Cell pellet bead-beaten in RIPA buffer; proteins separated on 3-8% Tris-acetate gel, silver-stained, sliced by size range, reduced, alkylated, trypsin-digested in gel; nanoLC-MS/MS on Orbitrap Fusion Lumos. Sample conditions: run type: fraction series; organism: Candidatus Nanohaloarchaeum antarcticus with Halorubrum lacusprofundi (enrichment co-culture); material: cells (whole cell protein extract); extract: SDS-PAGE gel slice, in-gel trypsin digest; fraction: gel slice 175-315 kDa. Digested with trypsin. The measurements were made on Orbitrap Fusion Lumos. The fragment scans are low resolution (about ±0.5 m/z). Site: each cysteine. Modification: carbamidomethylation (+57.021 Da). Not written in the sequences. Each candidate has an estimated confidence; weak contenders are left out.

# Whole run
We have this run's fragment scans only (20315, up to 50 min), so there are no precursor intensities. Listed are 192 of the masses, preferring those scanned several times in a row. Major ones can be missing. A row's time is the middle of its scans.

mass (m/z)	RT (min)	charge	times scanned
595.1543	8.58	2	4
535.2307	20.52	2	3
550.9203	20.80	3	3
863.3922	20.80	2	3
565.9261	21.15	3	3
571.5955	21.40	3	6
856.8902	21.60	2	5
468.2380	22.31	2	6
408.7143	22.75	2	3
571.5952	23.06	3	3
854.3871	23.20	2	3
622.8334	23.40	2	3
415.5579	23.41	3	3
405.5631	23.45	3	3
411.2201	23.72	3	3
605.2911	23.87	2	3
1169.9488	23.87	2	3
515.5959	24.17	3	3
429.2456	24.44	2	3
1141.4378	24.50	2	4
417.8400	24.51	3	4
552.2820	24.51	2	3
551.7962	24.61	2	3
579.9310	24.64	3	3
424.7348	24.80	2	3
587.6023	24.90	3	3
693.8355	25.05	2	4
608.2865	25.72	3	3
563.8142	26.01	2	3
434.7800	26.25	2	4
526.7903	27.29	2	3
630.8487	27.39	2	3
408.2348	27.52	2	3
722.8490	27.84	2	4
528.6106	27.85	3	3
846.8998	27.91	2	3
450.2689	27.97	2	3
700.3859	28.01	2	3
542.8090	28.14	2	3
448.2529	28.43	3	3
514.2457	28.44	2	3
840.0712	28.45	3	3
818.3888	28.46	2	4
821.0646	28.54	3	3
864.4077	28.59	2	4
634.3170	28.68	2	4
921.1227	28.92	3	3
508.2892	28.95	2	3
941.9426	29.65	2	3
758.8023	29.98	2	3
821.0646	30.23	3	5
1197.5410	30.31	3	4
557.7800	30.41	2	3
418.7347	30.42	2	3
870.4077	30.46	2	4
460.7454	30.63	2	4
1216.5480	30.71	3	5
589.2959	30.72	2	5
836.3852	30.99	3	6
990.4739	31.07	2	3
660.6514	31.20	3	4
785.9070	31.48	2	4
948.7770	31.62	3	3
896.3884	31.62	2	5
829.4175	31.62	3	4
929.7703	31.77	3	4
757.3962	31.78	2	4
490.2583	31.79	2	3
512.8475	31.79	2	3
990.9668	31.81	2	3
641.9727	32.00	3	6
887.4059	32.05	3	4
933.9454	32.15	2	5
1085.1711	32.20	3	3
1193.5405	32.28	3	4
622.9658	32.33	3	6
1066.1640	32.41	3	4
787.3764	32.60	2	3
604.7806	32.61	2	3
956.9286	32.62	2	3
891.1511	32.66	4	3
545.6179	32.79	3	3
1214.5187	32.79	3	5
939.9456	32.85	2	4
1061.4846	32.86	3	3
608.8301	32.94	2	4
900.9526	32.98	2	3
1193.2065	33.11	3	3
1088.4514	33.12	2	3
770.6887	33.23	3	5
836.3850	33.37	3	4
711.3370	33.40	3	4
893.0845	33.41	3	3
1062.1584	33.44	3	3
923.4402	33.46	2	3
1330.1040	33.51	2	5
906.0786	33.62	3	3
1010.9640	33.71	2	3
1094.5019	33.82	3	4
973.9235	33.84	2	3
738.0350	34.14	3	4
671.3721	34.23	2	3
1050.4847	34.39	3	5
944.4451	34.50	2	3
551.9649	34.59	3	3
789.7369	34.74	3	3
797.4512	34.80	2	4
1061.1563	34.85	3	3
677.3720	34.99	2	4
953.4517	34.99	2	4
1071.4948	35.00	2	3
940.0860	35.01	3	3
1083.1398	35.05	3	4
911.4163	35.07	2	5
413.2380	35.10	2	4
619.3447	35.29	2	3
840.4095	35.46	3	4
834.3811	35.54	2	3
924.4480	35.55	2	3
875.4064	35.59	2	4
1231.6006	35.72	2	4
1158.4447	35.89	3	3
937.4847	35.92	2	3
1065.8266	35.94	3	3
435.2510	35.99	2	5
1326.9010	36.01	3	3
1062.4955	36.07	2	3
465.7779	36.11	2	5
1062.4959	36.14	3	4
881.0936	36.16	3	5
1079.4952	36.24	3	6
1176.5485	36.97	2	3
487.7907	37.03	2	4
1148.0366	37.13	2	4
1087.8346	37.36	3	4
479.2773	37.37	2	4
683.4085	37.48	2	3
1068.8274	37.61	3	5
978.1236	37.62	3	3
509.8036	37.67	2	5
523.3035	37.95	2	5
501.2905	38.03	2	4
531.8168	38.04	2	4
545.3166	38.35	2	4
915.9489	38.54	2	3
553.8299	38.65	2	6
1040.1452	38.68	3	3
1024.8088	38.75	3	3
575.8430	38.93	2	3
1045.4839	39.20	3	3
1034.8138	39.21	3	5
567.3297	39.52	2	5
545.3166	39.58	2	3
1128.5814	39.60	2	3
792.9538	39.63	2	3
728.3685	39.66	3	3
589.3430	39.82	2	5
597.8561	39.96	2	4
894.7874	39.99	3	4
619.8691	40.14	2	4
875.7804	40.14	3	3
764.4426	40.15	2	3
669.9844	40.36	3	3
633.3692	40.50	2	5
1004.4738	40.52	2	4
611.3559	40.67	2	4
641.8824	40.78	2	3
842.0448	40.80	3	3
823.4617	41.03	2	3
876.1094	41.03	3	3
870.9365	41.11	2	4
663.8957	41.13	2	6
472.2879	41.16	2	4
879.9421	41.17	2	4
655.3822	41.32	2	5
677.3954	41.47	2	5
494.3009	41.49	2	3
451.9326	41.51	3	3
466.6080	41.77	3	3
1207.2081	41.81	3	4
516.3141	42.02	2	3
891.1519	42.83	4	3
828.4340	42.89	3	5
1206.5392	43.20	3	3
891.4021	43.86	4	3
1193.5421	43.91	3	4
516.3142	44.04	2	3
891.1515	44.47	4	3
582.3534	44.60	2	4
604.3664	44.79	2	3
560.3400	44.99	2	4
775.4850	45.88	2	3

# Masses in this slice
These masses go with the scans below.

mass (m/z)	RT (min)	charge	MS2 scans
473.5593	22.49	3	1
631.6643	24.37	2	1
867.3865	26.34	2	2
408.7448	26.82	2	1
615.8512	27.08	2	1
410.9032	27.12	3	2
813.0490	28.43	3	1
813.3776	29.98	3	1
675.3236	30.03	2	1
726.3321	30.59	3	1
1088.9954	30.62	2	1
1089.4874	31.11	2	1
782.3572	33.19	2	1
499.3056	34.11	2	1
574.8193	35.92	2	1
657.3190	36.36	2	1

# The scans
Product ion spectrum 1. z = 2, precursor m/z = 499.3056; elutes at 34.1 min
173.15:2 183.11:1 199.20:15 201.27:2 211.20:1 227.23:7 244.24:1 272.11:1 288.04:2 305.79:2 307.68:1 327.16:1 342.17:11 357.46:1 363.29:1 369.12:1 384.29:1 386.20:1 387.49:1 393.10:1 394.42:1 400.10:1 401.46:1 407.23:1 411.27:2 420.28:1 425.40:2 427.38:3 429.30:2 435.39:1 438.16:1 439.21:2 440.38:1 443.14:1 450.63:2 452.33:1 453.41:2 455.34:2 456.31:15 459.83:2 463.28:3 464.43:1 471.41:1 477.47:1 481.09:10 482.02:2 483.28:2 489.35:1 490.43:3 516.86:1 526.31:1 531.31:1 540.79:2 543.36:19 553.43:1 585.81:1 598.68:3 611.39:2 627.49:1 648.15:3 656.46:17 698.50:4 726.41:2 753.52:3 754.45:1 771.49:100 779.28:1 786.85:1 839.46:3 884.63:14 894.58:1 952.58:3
Ion assignments: a2 (199.20); b2 (227.23); b3 (342.17); a4 (427.38); b4 (455.34); y4 (456.31); precursor-H2O 2+ (490.43); y5 (543.36); y6 (656.46); y7-H2O (753.52); y7 (771.49); y8 (884.63)
Interpretation: LLDLSPIAR
Match probability: 85%
Also possible: ILDISPIAR (15%)
I/L variants: identical fragment masses.

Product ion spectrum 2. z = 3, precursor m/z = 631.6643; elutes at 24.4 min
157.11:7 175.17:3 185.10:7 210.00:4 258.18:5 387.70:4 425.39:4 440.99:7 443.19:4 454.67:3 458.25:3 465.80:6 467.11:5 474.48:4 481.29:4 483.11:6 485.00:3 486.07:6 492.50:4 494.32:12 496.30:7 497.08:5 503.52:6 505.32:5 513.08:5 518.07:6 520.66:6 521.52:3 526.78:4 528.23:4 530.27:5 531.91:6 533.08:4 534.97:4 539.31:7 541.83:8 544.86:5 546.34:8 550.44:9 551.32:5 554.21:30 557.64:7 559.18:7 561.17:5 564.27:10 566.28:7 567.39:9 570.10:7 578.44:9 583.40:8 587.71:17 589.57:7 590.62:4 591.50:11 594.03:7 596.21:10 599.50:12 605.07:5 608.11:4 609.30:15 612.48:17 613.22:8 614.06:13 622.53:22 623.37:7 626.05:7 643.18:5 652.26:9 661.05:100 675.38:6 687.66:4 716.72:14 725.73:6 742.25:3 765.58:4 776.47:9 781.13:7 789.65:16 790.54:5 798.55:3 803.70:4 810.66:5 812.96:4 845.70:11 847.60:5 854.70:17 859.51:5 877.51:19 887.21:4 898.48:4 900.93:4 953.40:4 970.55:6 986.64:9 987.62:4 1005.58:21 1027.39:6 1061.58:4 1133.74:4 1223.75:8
Ion assignments: a2 (157.11); b2 (185.10); b4 (443.19); y4 (496.30); b11 2+ (541.83); b5-H2O (554.21); y11 2+ or y16-H2O 3+ (564.27); y12 2+ (612.48); y13 2+ (661.05); y16-H2O 2+ (845.70); y16 2+ (854.70); y12 (1223.75)
Interpretation: ALEEEPPGGTTAKDHVLK at M+1
Match probability: 99%

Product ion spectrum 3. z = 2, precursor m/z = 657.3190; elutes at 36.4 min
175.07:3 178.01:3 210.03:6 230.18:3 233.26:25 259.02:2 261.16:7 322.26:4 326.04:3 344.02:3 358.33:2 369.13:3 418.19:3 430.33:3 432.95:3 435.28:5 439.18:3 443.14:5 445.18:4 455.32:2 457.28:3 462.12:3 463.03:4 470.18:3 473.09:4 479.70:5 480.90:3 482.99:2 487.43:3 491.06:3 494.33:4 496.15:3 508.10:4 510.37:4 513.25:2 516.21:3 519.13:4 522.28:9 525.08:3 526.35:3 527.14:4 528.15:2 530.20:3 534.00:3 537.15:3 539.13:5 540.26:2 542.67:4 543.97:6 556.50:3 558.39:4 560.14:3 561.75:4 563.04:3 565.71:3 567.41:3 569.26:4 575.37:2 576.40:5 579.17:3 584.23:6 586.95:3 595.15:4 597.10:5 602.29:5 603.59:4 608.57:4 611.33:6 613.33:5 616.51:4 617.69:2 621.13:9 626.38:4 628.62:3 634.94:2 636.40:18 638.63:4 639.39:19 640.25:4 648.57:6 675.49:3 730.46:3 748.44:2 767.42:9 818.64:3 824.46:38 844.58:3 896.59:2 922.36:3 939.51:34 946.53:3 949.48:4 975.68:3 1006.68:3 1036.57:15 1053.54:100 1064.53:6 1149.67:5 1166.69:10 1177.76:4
Ion assignments: y1 (175.07); a2 (233.26); b2 (261.16); y2 (322.26); y3 (435.28); y4 (522.28); y5 (636.40); y6 (767.42); y7 (824.46); y8 (939.51); y9-NH3 (1036.57); y9 (1053.54); y10 (1166.69)
Interpretation: FLNDGMNSLFR
Match probability: 99%

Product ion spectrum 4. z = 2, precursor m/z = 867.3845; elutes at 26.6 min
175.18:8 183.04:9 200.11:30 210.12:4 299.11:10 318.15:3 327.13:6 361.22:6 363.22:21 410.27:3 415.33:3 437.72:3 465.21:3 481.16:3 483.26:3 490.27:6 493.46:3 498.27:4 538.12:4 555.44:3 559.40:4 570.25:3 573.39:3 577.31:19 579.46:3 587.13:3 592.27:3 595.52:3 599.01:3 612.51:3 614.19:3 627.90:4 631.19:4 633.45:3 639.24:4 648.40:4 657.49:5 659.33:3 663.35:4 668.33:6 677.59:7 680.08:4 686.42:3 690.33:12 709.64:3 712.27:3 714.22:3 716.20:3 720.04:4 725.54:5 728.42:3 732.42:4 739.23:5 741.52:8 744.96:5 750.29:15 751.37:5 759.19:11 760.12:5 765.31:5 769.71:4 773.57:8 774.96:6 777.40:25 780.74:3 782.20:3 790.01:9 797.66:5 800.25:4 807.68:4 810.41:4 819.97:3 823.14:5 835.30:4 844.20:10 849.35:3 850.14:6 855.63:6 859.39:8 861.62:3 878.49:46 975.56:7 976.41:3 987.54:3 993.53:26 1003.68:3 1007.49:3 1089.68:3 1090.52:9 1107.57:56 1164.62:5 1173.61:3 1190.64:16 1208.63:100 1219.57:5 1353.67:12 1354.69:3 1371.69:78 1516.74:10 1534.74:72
Ion assignments: y1 (175.18); b2-NH3 (183.04); b2 (200.11); y3 (361.22); b3 (363.22); y4 (490.27); a4 (498.27); y5-H2O (559.40); y5 (577.31); y6 (690.33); b6 (741.52); y7 (777.40); y8 (878.49); y9-H2O (975.56); y9 (993.53); y10-NH3 (1090.52); y10 (1107.57); y11-H2O (1190.64); y11 (1208.63); y12-H2O (1353.67); y12 (1371.69); y13-H2O (1516.74); y13 (1534.74)
Interpretation: AQYYTNDTSLSEADR
Match probability: 99%

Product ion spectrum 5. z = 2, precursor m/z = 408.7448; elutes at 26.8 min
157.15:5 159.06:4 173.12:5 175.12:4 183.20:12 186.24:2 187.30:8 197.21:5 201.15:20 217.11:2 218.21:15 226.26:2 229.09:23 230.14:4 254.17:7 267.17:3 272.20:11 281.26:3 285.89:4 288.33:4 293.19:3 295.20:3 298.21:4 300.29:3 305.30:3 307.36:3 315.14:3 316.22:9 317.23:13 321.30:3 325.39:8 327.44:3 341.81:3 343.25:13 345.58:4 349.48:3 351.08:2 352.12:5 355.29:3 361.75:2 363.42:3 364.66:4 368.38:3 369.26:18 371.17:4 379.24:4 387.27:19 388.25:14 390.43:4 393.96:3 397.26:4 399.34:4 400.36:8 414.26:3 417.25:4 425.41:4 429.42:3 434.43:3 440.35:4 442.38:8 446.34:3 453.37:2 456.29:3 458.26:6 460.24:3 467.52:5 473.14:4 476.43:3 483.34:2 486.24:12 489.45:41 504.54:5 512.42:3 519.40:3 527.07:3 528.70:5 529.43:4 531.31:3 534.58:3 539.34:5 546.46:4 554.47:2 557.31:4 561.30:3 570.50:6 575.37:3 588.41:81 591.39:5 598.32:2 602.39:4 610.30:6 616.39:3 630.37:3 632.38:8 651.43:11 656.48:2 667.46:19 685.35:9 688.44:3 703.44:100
Ion assignments: a2 or y2-NH3 (201.15); y2 (218.21); b2 (229.09); y3 (317.23); y7-H2O 2+ (343.25); y4 (388.25); y5 (489.45); y6 (588.41); y7 (703.44)
Interpretation: LDVTAVAK
Match probability: 90%

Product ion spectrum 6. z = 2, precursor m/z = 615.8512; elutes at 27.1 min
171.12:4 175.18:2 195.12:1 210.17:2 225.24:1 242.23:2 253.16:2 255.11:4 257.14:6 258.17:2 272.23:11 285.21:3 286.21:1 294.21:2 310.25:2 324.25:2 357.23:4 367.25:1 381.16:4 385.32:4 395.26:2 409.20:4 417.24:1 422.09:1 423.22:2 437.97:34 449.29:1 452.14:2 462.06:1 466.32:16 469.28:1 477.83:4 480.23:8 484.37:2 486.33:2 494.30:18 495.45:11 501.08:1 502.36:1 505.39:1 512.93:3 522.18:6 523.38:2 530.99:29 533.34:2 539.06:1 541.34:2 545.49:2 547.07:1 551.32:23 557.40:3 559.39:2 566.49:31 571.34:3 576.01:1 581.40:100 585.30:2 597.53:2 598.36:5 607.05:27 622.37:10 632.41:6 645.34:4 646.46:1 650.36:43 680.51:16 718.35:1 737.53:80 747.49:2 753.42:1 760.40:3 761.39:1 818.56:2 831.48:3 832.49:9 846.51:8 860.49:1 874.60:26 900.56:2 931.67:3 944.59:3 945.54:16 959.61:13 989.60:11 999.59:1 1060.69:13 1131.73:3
Ion assignments: b2 (171.12); y1 (175.18); y2-NH3 (255.11); y2 (272.23); b4 (357.23); y3 (385.32); y8 2+ (437.97); a5 or y4-H2O (466.32); b10 2+ (480.23); y4 (484.37); b5 (494.30); y10 2+ (530.99); b6-H2O (533.34); b6 (551.32); y11-H2O 2+ (557.40); y11 2+ (566.49); y5 (581.40); precursor-H2O 2+ (607.05); a7 (622.37); b7-H2O (632.41); b7 (650.36); y6 (680.51); y7 (737.53); b9 (846.51); y8 (874.60); a10 (931.67); b10 (959.61); y9 (989.60); y10 (1060.69); y11 (1131.73)
Interpretation: VAADHGVPVIPR
Match probability: 99%

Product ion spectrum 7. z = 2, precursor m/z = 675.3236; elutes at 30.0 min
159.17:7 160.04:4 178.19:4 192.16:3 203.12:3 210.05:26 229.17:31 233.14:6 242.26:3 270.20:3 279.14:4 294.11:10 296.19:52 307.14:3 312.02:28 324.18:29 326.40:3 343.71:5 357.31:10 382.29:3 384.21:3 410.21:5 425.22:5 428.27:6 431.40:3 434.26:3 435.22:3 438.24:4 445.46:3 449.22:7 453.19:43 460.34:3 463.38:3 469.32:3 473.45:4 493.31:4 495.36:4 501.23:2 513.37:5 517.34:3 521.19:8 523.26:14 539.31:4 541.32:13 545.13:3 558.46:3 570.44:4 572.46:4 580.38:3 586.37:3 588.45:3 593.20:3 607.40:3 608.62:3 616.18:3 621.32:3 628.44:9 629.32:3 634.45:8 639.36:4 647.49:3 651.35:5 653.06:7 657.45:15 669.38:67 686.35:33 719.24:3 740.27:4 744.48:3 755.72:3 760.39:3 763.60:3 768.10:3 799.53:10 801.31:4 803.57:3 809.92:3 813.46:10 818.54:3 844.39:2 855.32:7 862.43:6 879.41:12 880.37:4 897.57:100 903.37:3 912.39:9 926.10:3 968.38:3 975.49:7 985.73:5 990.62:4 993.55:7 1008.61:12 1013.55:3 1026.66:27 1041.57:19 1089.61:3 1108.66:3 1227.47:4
Ion assignments: y2 (229.17); a2 (296.19); b2 (324.18); y3 (357.31); a3 (425.22); b3-H2O (435.22); b3 (453.19); b5 (607.40); y6 (628.44); y6 isotope (629.32); b8-H2O (862.43); y9 (897.57); b9-H2O (975.49); b9 (993.55); y10-H2O (1008.61); y10 (1026.66)
Interpretation: CYEPGDGTLKPI
Match probability: 99%

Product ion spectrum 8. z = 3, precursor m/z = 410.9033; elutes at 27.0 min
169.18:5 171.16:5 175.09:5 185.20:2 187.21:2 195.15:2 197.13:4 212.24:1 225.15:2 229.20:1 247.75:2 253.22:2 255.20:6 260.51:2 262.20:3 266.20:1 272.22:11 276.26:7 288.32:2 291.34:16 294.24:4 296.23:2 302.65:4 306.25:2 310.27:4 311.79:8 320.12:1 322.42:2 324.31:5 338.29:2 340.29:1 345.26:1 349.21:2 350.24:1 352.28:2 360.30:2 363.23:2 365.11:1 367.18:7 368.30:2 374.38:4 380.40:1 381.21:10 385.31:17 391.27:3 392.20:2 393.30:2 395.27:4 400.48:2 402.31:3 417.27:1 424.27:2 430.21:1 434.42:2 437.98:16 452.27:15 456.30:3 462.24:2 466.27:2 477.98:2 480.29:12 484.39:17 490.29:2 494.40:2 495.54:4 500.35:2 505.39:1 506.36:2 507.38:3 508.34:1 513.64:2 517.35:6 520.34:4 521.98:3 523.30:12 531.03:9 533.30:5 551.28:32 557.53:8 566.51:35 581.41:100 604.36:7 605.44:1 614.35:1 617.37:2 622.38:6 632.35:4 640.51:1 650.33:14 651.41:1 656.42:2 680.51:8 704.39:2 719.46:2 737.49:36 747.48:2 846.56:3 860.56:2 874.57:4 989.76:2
The same neutral mass as scan 6, in a different charge state and at about the same time. Recurring here: scan 6's y4, y5, y6, y7, y8, y8 2+, y10 2+ and y11 2+.
Ion assignments: b2 (171.16); y1 (175.09); y2-NH3 (255.20); y2 (272.22); b6 2+ (276.26); y5 2+ (291.34); b8 2+ (374.38); y3 (385.31); y8 2+ (437.98); b10 2+ (480.29); y4 (484.39); b5 (494.40); a6 (523.30); y10 2+ (531.03); b6-H2O (533.30); b6 (551.28); y11 2+ (566.51); y5 (581.41); b7-H2O (632.35); b7 (650.33); b7 isotope (651.41); y6 (680.51); y7 (737.49); b8 (747.48); b9 (846.56); y8 (874.57)
Interpretation: VAADHGVPVIPR
Match probability: 99%

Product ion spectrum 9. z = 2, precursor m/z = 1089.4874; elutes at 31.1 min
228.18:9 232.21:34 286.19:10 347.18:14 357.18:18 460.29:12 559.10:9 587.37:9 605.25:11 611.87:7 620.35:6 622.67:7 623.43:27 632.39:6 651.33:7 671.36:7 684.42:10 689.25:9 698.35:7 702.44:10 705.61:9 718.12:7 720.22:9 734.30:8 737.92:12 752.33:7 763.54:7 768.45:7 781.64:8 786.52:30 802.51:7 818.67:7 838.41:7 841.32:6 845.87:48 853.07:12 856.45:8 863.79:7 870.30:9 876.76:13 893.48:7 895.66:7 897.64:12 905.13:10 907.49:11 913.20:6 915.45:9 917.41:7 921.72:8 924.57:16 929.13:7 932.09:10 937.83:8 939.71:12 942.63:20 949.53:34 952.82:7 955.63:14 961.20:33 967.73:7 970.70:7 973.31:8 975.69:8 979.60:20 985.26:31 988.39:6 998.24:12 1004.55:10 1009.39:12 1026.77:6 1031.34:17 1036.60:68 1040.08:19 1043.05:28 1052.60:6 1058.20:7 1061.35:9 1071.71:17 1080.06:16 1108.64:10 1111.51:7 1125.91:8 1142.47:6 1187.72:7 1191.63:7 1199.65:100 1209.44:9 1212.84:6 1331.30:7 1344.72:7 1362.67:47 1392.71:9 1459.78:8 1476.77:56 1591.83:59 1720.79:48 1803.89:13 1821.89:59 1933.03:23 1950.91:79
Ion assignments: b2 (228.18); y2 (232.21); y3 (347.18); b3 (357.18); y4 (460.29); b5 (587.37); y5 (623.43); b6-H2O (684.42); b6 (702.44); y6-H2O (768.45); y6 (786.52); y7 (949.53); b8 (979.60); y8 (1036.60); y16 2+ (1040.08); b9 (1142.47); y9 (1199.65); y10-H2O (1344.72); y10 (1362.67); b11 (1392.71); y11-NH3 (1459.78); y11 (1476.77); y12 (1591.83); y13 (1720.79); y14-H2O or a14 (1803.89); y14 (1821.89); y15 (1950.91)
Interpretation: VKETEDNYYSYYYLN[+0.9840]GR
Match probability: 98%

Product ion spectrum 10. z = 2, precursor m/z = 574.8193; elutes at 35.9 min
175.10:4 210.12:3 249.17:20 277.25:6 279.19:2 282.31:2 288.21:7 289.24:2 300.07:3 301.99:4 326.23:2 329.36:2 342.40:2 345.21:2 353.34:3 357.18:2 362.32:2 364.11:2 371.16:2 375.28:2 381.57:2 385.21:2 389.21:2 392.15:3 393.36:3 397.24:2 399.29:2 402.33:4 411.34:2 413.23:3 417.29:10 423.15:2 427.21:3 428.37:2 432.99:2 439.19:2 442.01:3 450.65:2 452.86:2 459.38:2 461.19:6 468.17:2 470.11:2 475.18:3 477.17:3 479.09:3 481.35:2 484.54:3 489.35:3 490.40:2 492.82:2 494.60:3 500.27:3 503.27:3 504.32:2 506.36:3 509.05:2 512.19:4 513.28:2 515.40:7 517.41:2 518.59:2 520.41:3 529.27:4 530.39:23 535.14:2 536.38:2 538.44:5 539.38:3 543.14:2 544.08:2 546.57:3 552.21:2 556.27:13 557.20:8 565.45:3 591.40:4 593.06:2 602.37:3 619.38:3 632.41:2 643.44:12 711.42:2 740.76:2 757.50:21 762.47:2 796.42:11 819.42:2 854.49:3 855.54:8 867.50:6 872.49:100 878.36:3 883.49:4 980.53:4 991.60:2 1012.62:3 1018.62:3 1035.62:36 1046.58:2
Ion assignments: y1 (175.10); a2 (249.17); b2 (277.25); y2 (288.21); b3 (392.15); y3-H2O (399.29); y3 (417.29); b4 (506.36); y4 (530.39); a5 (591.40); b5-NH3 (602.37); b5 (619.38); y5 (643.44); y6 (757.50); y7-H2O (854.49); y7-NH3 (855.54); y7 (872.49); y8-NH3 (1018.62); y8 (1035.62)
Interpretation: LYDNLLELR
Match probability: 99%

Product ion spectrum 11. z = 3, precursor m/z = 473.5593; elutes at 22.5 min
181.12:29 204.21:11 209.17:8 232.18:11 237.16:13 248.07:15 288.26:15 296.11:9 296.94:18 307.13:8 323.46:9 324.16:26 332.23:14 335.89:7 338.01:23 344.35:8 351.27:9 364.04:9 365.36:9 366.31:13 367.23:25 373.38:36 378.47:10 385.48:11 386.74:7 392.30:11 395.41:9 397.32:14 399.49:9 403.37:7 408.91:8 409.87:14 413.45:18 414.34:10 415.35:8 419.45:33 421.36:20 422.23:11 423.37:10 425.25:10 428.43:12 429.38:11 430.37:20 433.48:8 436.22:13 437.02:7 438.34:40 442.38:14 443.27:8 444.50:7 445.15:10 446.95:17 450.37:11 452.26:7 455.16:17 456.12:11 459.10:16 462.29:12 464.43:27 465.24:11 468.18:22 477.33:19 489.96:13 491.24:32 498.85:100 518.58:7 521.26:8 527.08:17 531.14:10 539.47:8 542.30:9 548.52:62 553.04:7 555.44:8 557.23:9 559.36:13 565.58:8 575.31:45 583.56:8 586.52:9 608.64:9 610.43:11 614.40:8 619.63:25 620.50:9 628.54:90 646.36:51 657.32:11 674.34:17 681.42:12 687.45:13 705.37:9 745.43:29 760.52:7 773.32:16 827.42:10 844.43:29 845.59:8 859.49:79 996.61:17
Ion assignments: y2 (204.21); a2 (296.11); b2-NH3 (307.13); b2 (324.16); y3 (367.23); y7 2+ (373.38); y11 3+ (419.45); y8 2+ (430.37); y4 (438.34); b8 2+ (491.24); y9 2+ (498.85); b9 2+ (527.08); b4-H2O (542.30); y10 2+ (548.52); y5 (575.31); y11 2+ (628.54); y6 (646.36); b5-NH3 (657.32); b5 (674.34); y7 (745.43); b6 (773.32); b7 (844.43); b7 isotope (845.59); y8 (859.49); y9 (996.61)
Interpretation: YCVHNVAHAYGK
Match probability: 99%

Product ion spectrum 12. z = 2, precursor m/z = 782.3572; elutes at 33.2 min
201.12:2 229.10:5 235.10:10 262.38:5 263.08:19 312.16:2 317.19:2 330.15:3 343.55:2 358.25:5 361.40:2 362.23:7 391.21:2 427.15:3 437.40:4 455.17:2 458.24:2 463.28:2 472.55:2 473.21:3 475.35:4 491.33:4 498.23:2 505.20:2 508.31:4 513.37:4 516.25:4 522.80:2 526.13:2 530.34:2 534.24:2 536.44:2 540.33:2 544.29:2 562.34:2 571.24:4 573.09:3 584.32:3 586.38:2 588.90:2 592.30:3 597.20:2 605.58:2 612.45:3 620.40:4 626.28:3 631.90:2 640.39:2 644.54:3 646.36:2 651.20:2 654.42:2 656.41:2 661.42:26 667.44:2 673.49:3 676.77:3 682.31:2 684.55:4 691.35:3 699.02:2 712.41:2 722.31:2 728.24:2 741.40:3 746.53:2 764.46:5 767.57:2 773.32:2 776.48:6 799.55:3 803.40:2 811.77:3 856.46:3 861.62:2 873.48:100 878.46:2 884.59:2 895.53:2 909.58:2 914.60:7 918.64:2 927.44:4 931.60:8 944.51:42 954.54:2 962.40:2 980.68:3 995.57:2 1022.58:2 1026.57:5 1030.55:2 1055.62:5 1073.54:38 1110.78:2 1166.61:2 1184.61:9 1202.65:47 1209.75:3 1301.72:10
Ion assignments: a2 (235.10); y2 (262.38); b2 (263.08); b3 (362.23); y7 2+ (437.40); b4-H2O (473.21); y4 (475.35); b4 (491.33); a5 (592.30); b5 (620.40); y5 (661.42); b6 (691.35); y6 (776.48); y7-NH3 (856.46); y7 (873.48); y8-NH3 (927.44); y8 (944.51); y9-H2O (1055.62); y9 (1073.54); y10-H2O (1184.61); y10 (1202.65); y11 (1301.72)
Interpretation: DFVEEAPDWNVSR
Match probability: 99%

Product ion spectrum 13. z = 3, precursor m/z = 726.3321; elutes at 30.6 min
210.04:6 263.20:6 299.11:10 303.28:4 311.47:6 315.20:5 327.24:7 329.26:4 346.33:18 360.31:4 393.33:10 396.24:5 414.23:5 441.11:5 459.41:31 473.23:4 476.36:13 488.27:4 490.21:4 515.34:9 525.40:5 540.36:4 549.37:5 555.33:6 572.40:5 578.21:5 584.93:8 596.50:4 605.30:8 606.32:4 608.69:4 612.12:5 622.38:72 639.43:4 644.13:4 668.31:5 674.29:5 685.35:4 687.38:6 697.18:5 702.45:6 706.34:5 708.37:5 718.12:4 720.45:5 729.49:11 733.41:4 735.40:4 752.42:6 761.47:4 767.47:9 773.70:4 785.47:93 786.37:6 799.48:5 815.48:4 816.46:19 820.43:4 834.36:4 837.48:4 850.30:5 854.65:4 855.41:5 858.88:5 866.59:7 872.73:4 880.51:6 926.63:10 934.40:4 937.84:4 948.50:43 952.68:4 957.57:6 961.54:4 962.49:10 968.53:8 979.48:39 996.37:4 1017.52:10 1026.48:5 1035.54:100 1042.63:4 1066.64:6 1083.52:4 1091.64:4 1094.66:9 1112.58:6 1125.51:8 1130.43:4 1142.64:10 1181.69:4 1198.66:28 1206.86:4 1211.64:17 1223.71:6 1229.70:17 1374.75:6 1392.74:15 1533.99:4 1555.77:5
Relative to scan 9, this peptide measures about 0.99 Da lighter. The peaks in common include that scan's b6, b8, b9 and b11.
Ion assignments: y3 (346.33); y6 2+ (393.33); y4 (459.41); y5-NH3 (605.30); y5 (622.38); b6-NH3 (685.35); b6 (702.45); y11-H2O 2+ (729.49); y6-H2O (767.47); y6 (785.47); y6 isotope (786.37); b7-NH3 (799.48); b7 (816.46); y7 (948.50); b8-H2O (961.54); b8-NH3 (962.49); b8 (979.48); y8-H2O (1017.52); y8 (1035.54); b9 (1142.64); y9 (1198.66); b10-H2O (1211.64); b10 (1229.70); b11 (1392.74); b12 (1555.77)
Interpretation: VKETEDNYYSYYYLNGR
Match probability: 99%

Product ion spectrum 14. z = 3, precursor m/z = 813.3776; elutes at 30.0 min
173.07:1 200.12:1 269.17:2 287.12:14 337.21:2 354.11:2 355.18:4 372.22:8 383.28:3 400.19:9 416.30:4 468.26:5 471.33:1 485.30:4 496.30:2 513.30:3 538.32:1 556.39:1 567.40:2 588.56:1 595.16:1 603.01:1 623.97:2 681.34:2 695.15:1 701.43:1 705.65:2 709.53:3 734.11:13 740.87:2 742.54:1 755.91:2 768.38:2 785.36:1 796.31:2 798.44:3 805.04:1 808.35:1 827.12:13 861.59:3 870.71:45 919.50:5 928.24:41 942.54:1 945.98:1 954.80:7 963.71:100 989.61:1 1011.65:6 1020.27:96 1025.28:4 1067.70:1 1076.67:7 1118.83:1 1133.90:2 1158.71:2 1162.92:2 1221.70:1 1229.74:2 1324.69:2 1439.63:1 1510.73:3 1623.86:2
Ion assignments: b3-H2O (269.17); b3 (287.12); a4 (372.22); b4-NH3 (383.28); b4 (400.19); y4 (416.30); a5 (485.30); b5-NH3 (496.30); y14 2+ (734.11); y15 2+ (798.44); y16 2+ (827.12); y17-H2O 2+ (861.59); y17 2+ (870.71); y18 2+ (928.24); y19 2+ (963.71); y20 2+ (1020.27); y21 2+ (1076.67); y11-NH3 (1158.71); y12-NH3 (1229.74)
Interpretation: N[+0.9840]GNIIADSGEGYASESNARDAIGR
Match probability: 90%
Also possible: NGN[+0.9840]IIADSGEGYASESNARDAIGR (10%)
Same sequence; the site is what is uncertain.

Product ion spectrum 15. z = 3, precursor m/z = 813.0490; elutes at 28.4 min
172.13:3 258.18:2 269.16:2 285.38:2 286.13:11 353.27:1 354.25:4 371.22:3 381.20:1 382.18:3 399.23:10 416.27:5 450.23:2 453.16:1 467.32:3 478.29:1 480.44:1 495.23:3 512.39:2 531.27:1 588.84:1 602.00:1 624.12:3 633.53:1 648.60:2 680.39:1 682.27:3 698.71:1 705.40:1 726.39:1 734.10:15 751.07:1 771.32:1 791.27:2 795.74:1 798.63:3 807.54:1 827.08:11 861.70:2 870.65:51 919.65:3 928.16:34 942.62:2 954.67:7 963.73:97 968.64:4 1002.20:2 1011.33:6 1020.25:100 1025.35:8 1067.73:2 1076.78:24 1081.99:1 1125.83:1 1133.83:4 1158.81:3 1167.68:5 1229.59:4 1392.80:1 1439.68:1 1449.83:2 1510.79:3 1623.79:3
Against scan 14, this peptide measures about 0.99 Da lighter. Shared peaks include scan 14's y14 2+, y15 2+, y16 2+, y17 2+, y18 2+, y19 2+, y20 2+ and y21 2+.
Ion assignments: b2 (172.13); a3 (258.18); b3-NH3 (269.16); b3 (286.13); a4 (371.22); b4-NH3 (382.18); b4 (399.23); y4 (416.27); b5-NH3 (495.23); y12 2+ (624.12); y14 2+ (734.10); y15 2+ (798.63); y16 2+ (827.08); y17 2+ (870.65); y18 2+ (928.16); y19 2+ (963.73); y20 2+ (1020.25); y21 2+ (1076.78); y22 2+ (1133.83); y12-NH3 (1229.59)
Interpretation: NGNIIADSGEGYASESNARDAIGR
Match probability: 99%

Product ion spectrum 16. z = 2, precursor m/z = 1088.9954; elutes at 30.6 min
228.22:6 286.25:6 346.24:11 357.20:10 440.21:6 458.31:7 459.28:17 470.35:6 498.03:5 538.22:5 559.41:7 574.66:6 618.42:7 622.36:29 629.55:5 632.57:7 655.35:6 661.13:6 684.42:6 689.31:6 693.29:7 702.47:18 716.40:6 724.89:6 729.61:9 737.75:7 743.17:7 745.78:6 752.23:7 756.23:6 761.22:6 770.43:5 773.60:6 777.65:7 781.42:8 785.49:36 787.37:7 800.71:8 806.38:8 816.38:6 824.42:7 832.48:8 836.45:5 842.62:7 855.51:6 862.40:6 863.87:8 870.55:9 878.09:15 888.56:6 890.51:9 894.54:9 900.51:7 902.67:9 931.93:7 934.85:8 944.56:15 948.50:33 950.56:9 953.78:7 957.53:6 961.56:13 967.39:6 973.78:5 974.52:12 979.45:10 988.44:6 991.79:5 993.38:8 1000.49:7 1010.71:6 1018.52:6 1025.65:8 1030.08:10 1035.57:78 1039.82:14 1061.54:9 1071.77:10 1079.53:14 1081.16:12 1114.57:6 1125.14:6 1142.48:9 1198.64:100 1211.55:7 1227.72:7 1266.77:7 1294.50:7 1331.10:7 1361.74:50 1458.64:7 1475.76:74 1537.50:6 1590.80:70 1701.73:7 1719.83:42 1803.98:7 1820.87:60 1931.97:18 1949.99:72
The same neutral mass as scan 13, at another charge and at about the same time. Recurring here: scan 13's b9, y3, y4, y5, y6, y7, y8 and y9.
Ion assignments: b2 (228.22); y3 (346.24); b3 (357.20); b4 (458.31); y4 (459.28); a5 (559.41); y5 (622.36); b6-H2O (684.42); b6 (702.47); y11-H2O 2+ (729.61); y6 (785.49); b7 (816.38); y7 (948.50); b8-H2O (961.56); b8 (979.45); y8-NH3 (1018.52); y8 (1035.57); y16 2+ (1039.82); a9 (1114.57); b9 (1142.48); y9 (1198.64); b10-H2O (1211.55); y10 (1361.74); y11-NH3 (1458.64); y11 (1475.76); y12 (1590.80); y13 (1719.83); y14 (1820.87); y15-H2O (1931.97); y15 (1949.99)
Interpretation: VKETEDNYYSYYYLNGR
Match probability: 99%

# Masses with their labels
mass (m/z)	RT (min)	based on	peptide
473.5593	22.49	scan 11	YCVHNVAHAYGK
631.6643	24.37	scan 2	ALEEEPPGGTTAKDHVLK at M+1
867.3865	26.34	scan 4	AQYYTNDTSLSEADR
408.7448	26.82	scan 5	LDVTAVAK
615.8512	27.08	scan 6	VAADHGVPVIPR
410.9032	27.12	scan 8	VAADHGVPVIPR
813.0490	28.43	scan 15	NGNIIADSGEGYASESNARDAIGR
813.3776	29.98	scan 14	N[+0.9840]GNIIADSGEGYASESNARDAIGR (site uncertain)
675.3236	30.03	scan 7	CYEPGDGTLKPI
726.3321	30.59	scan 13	VKETEDNYYSYYYLNGR
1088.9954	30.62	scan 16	VKETEDNYYSYYYLNGR
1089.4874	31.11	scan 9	VKETEDNYYSYYYLN[+0.9840]GR
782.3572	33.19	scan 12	DFVEEAPDWNVSR
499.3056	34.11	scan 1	LLDLSPIAR
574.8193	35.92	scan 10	LYDNLLELR
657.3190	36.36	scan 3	FLNDGMNSLFR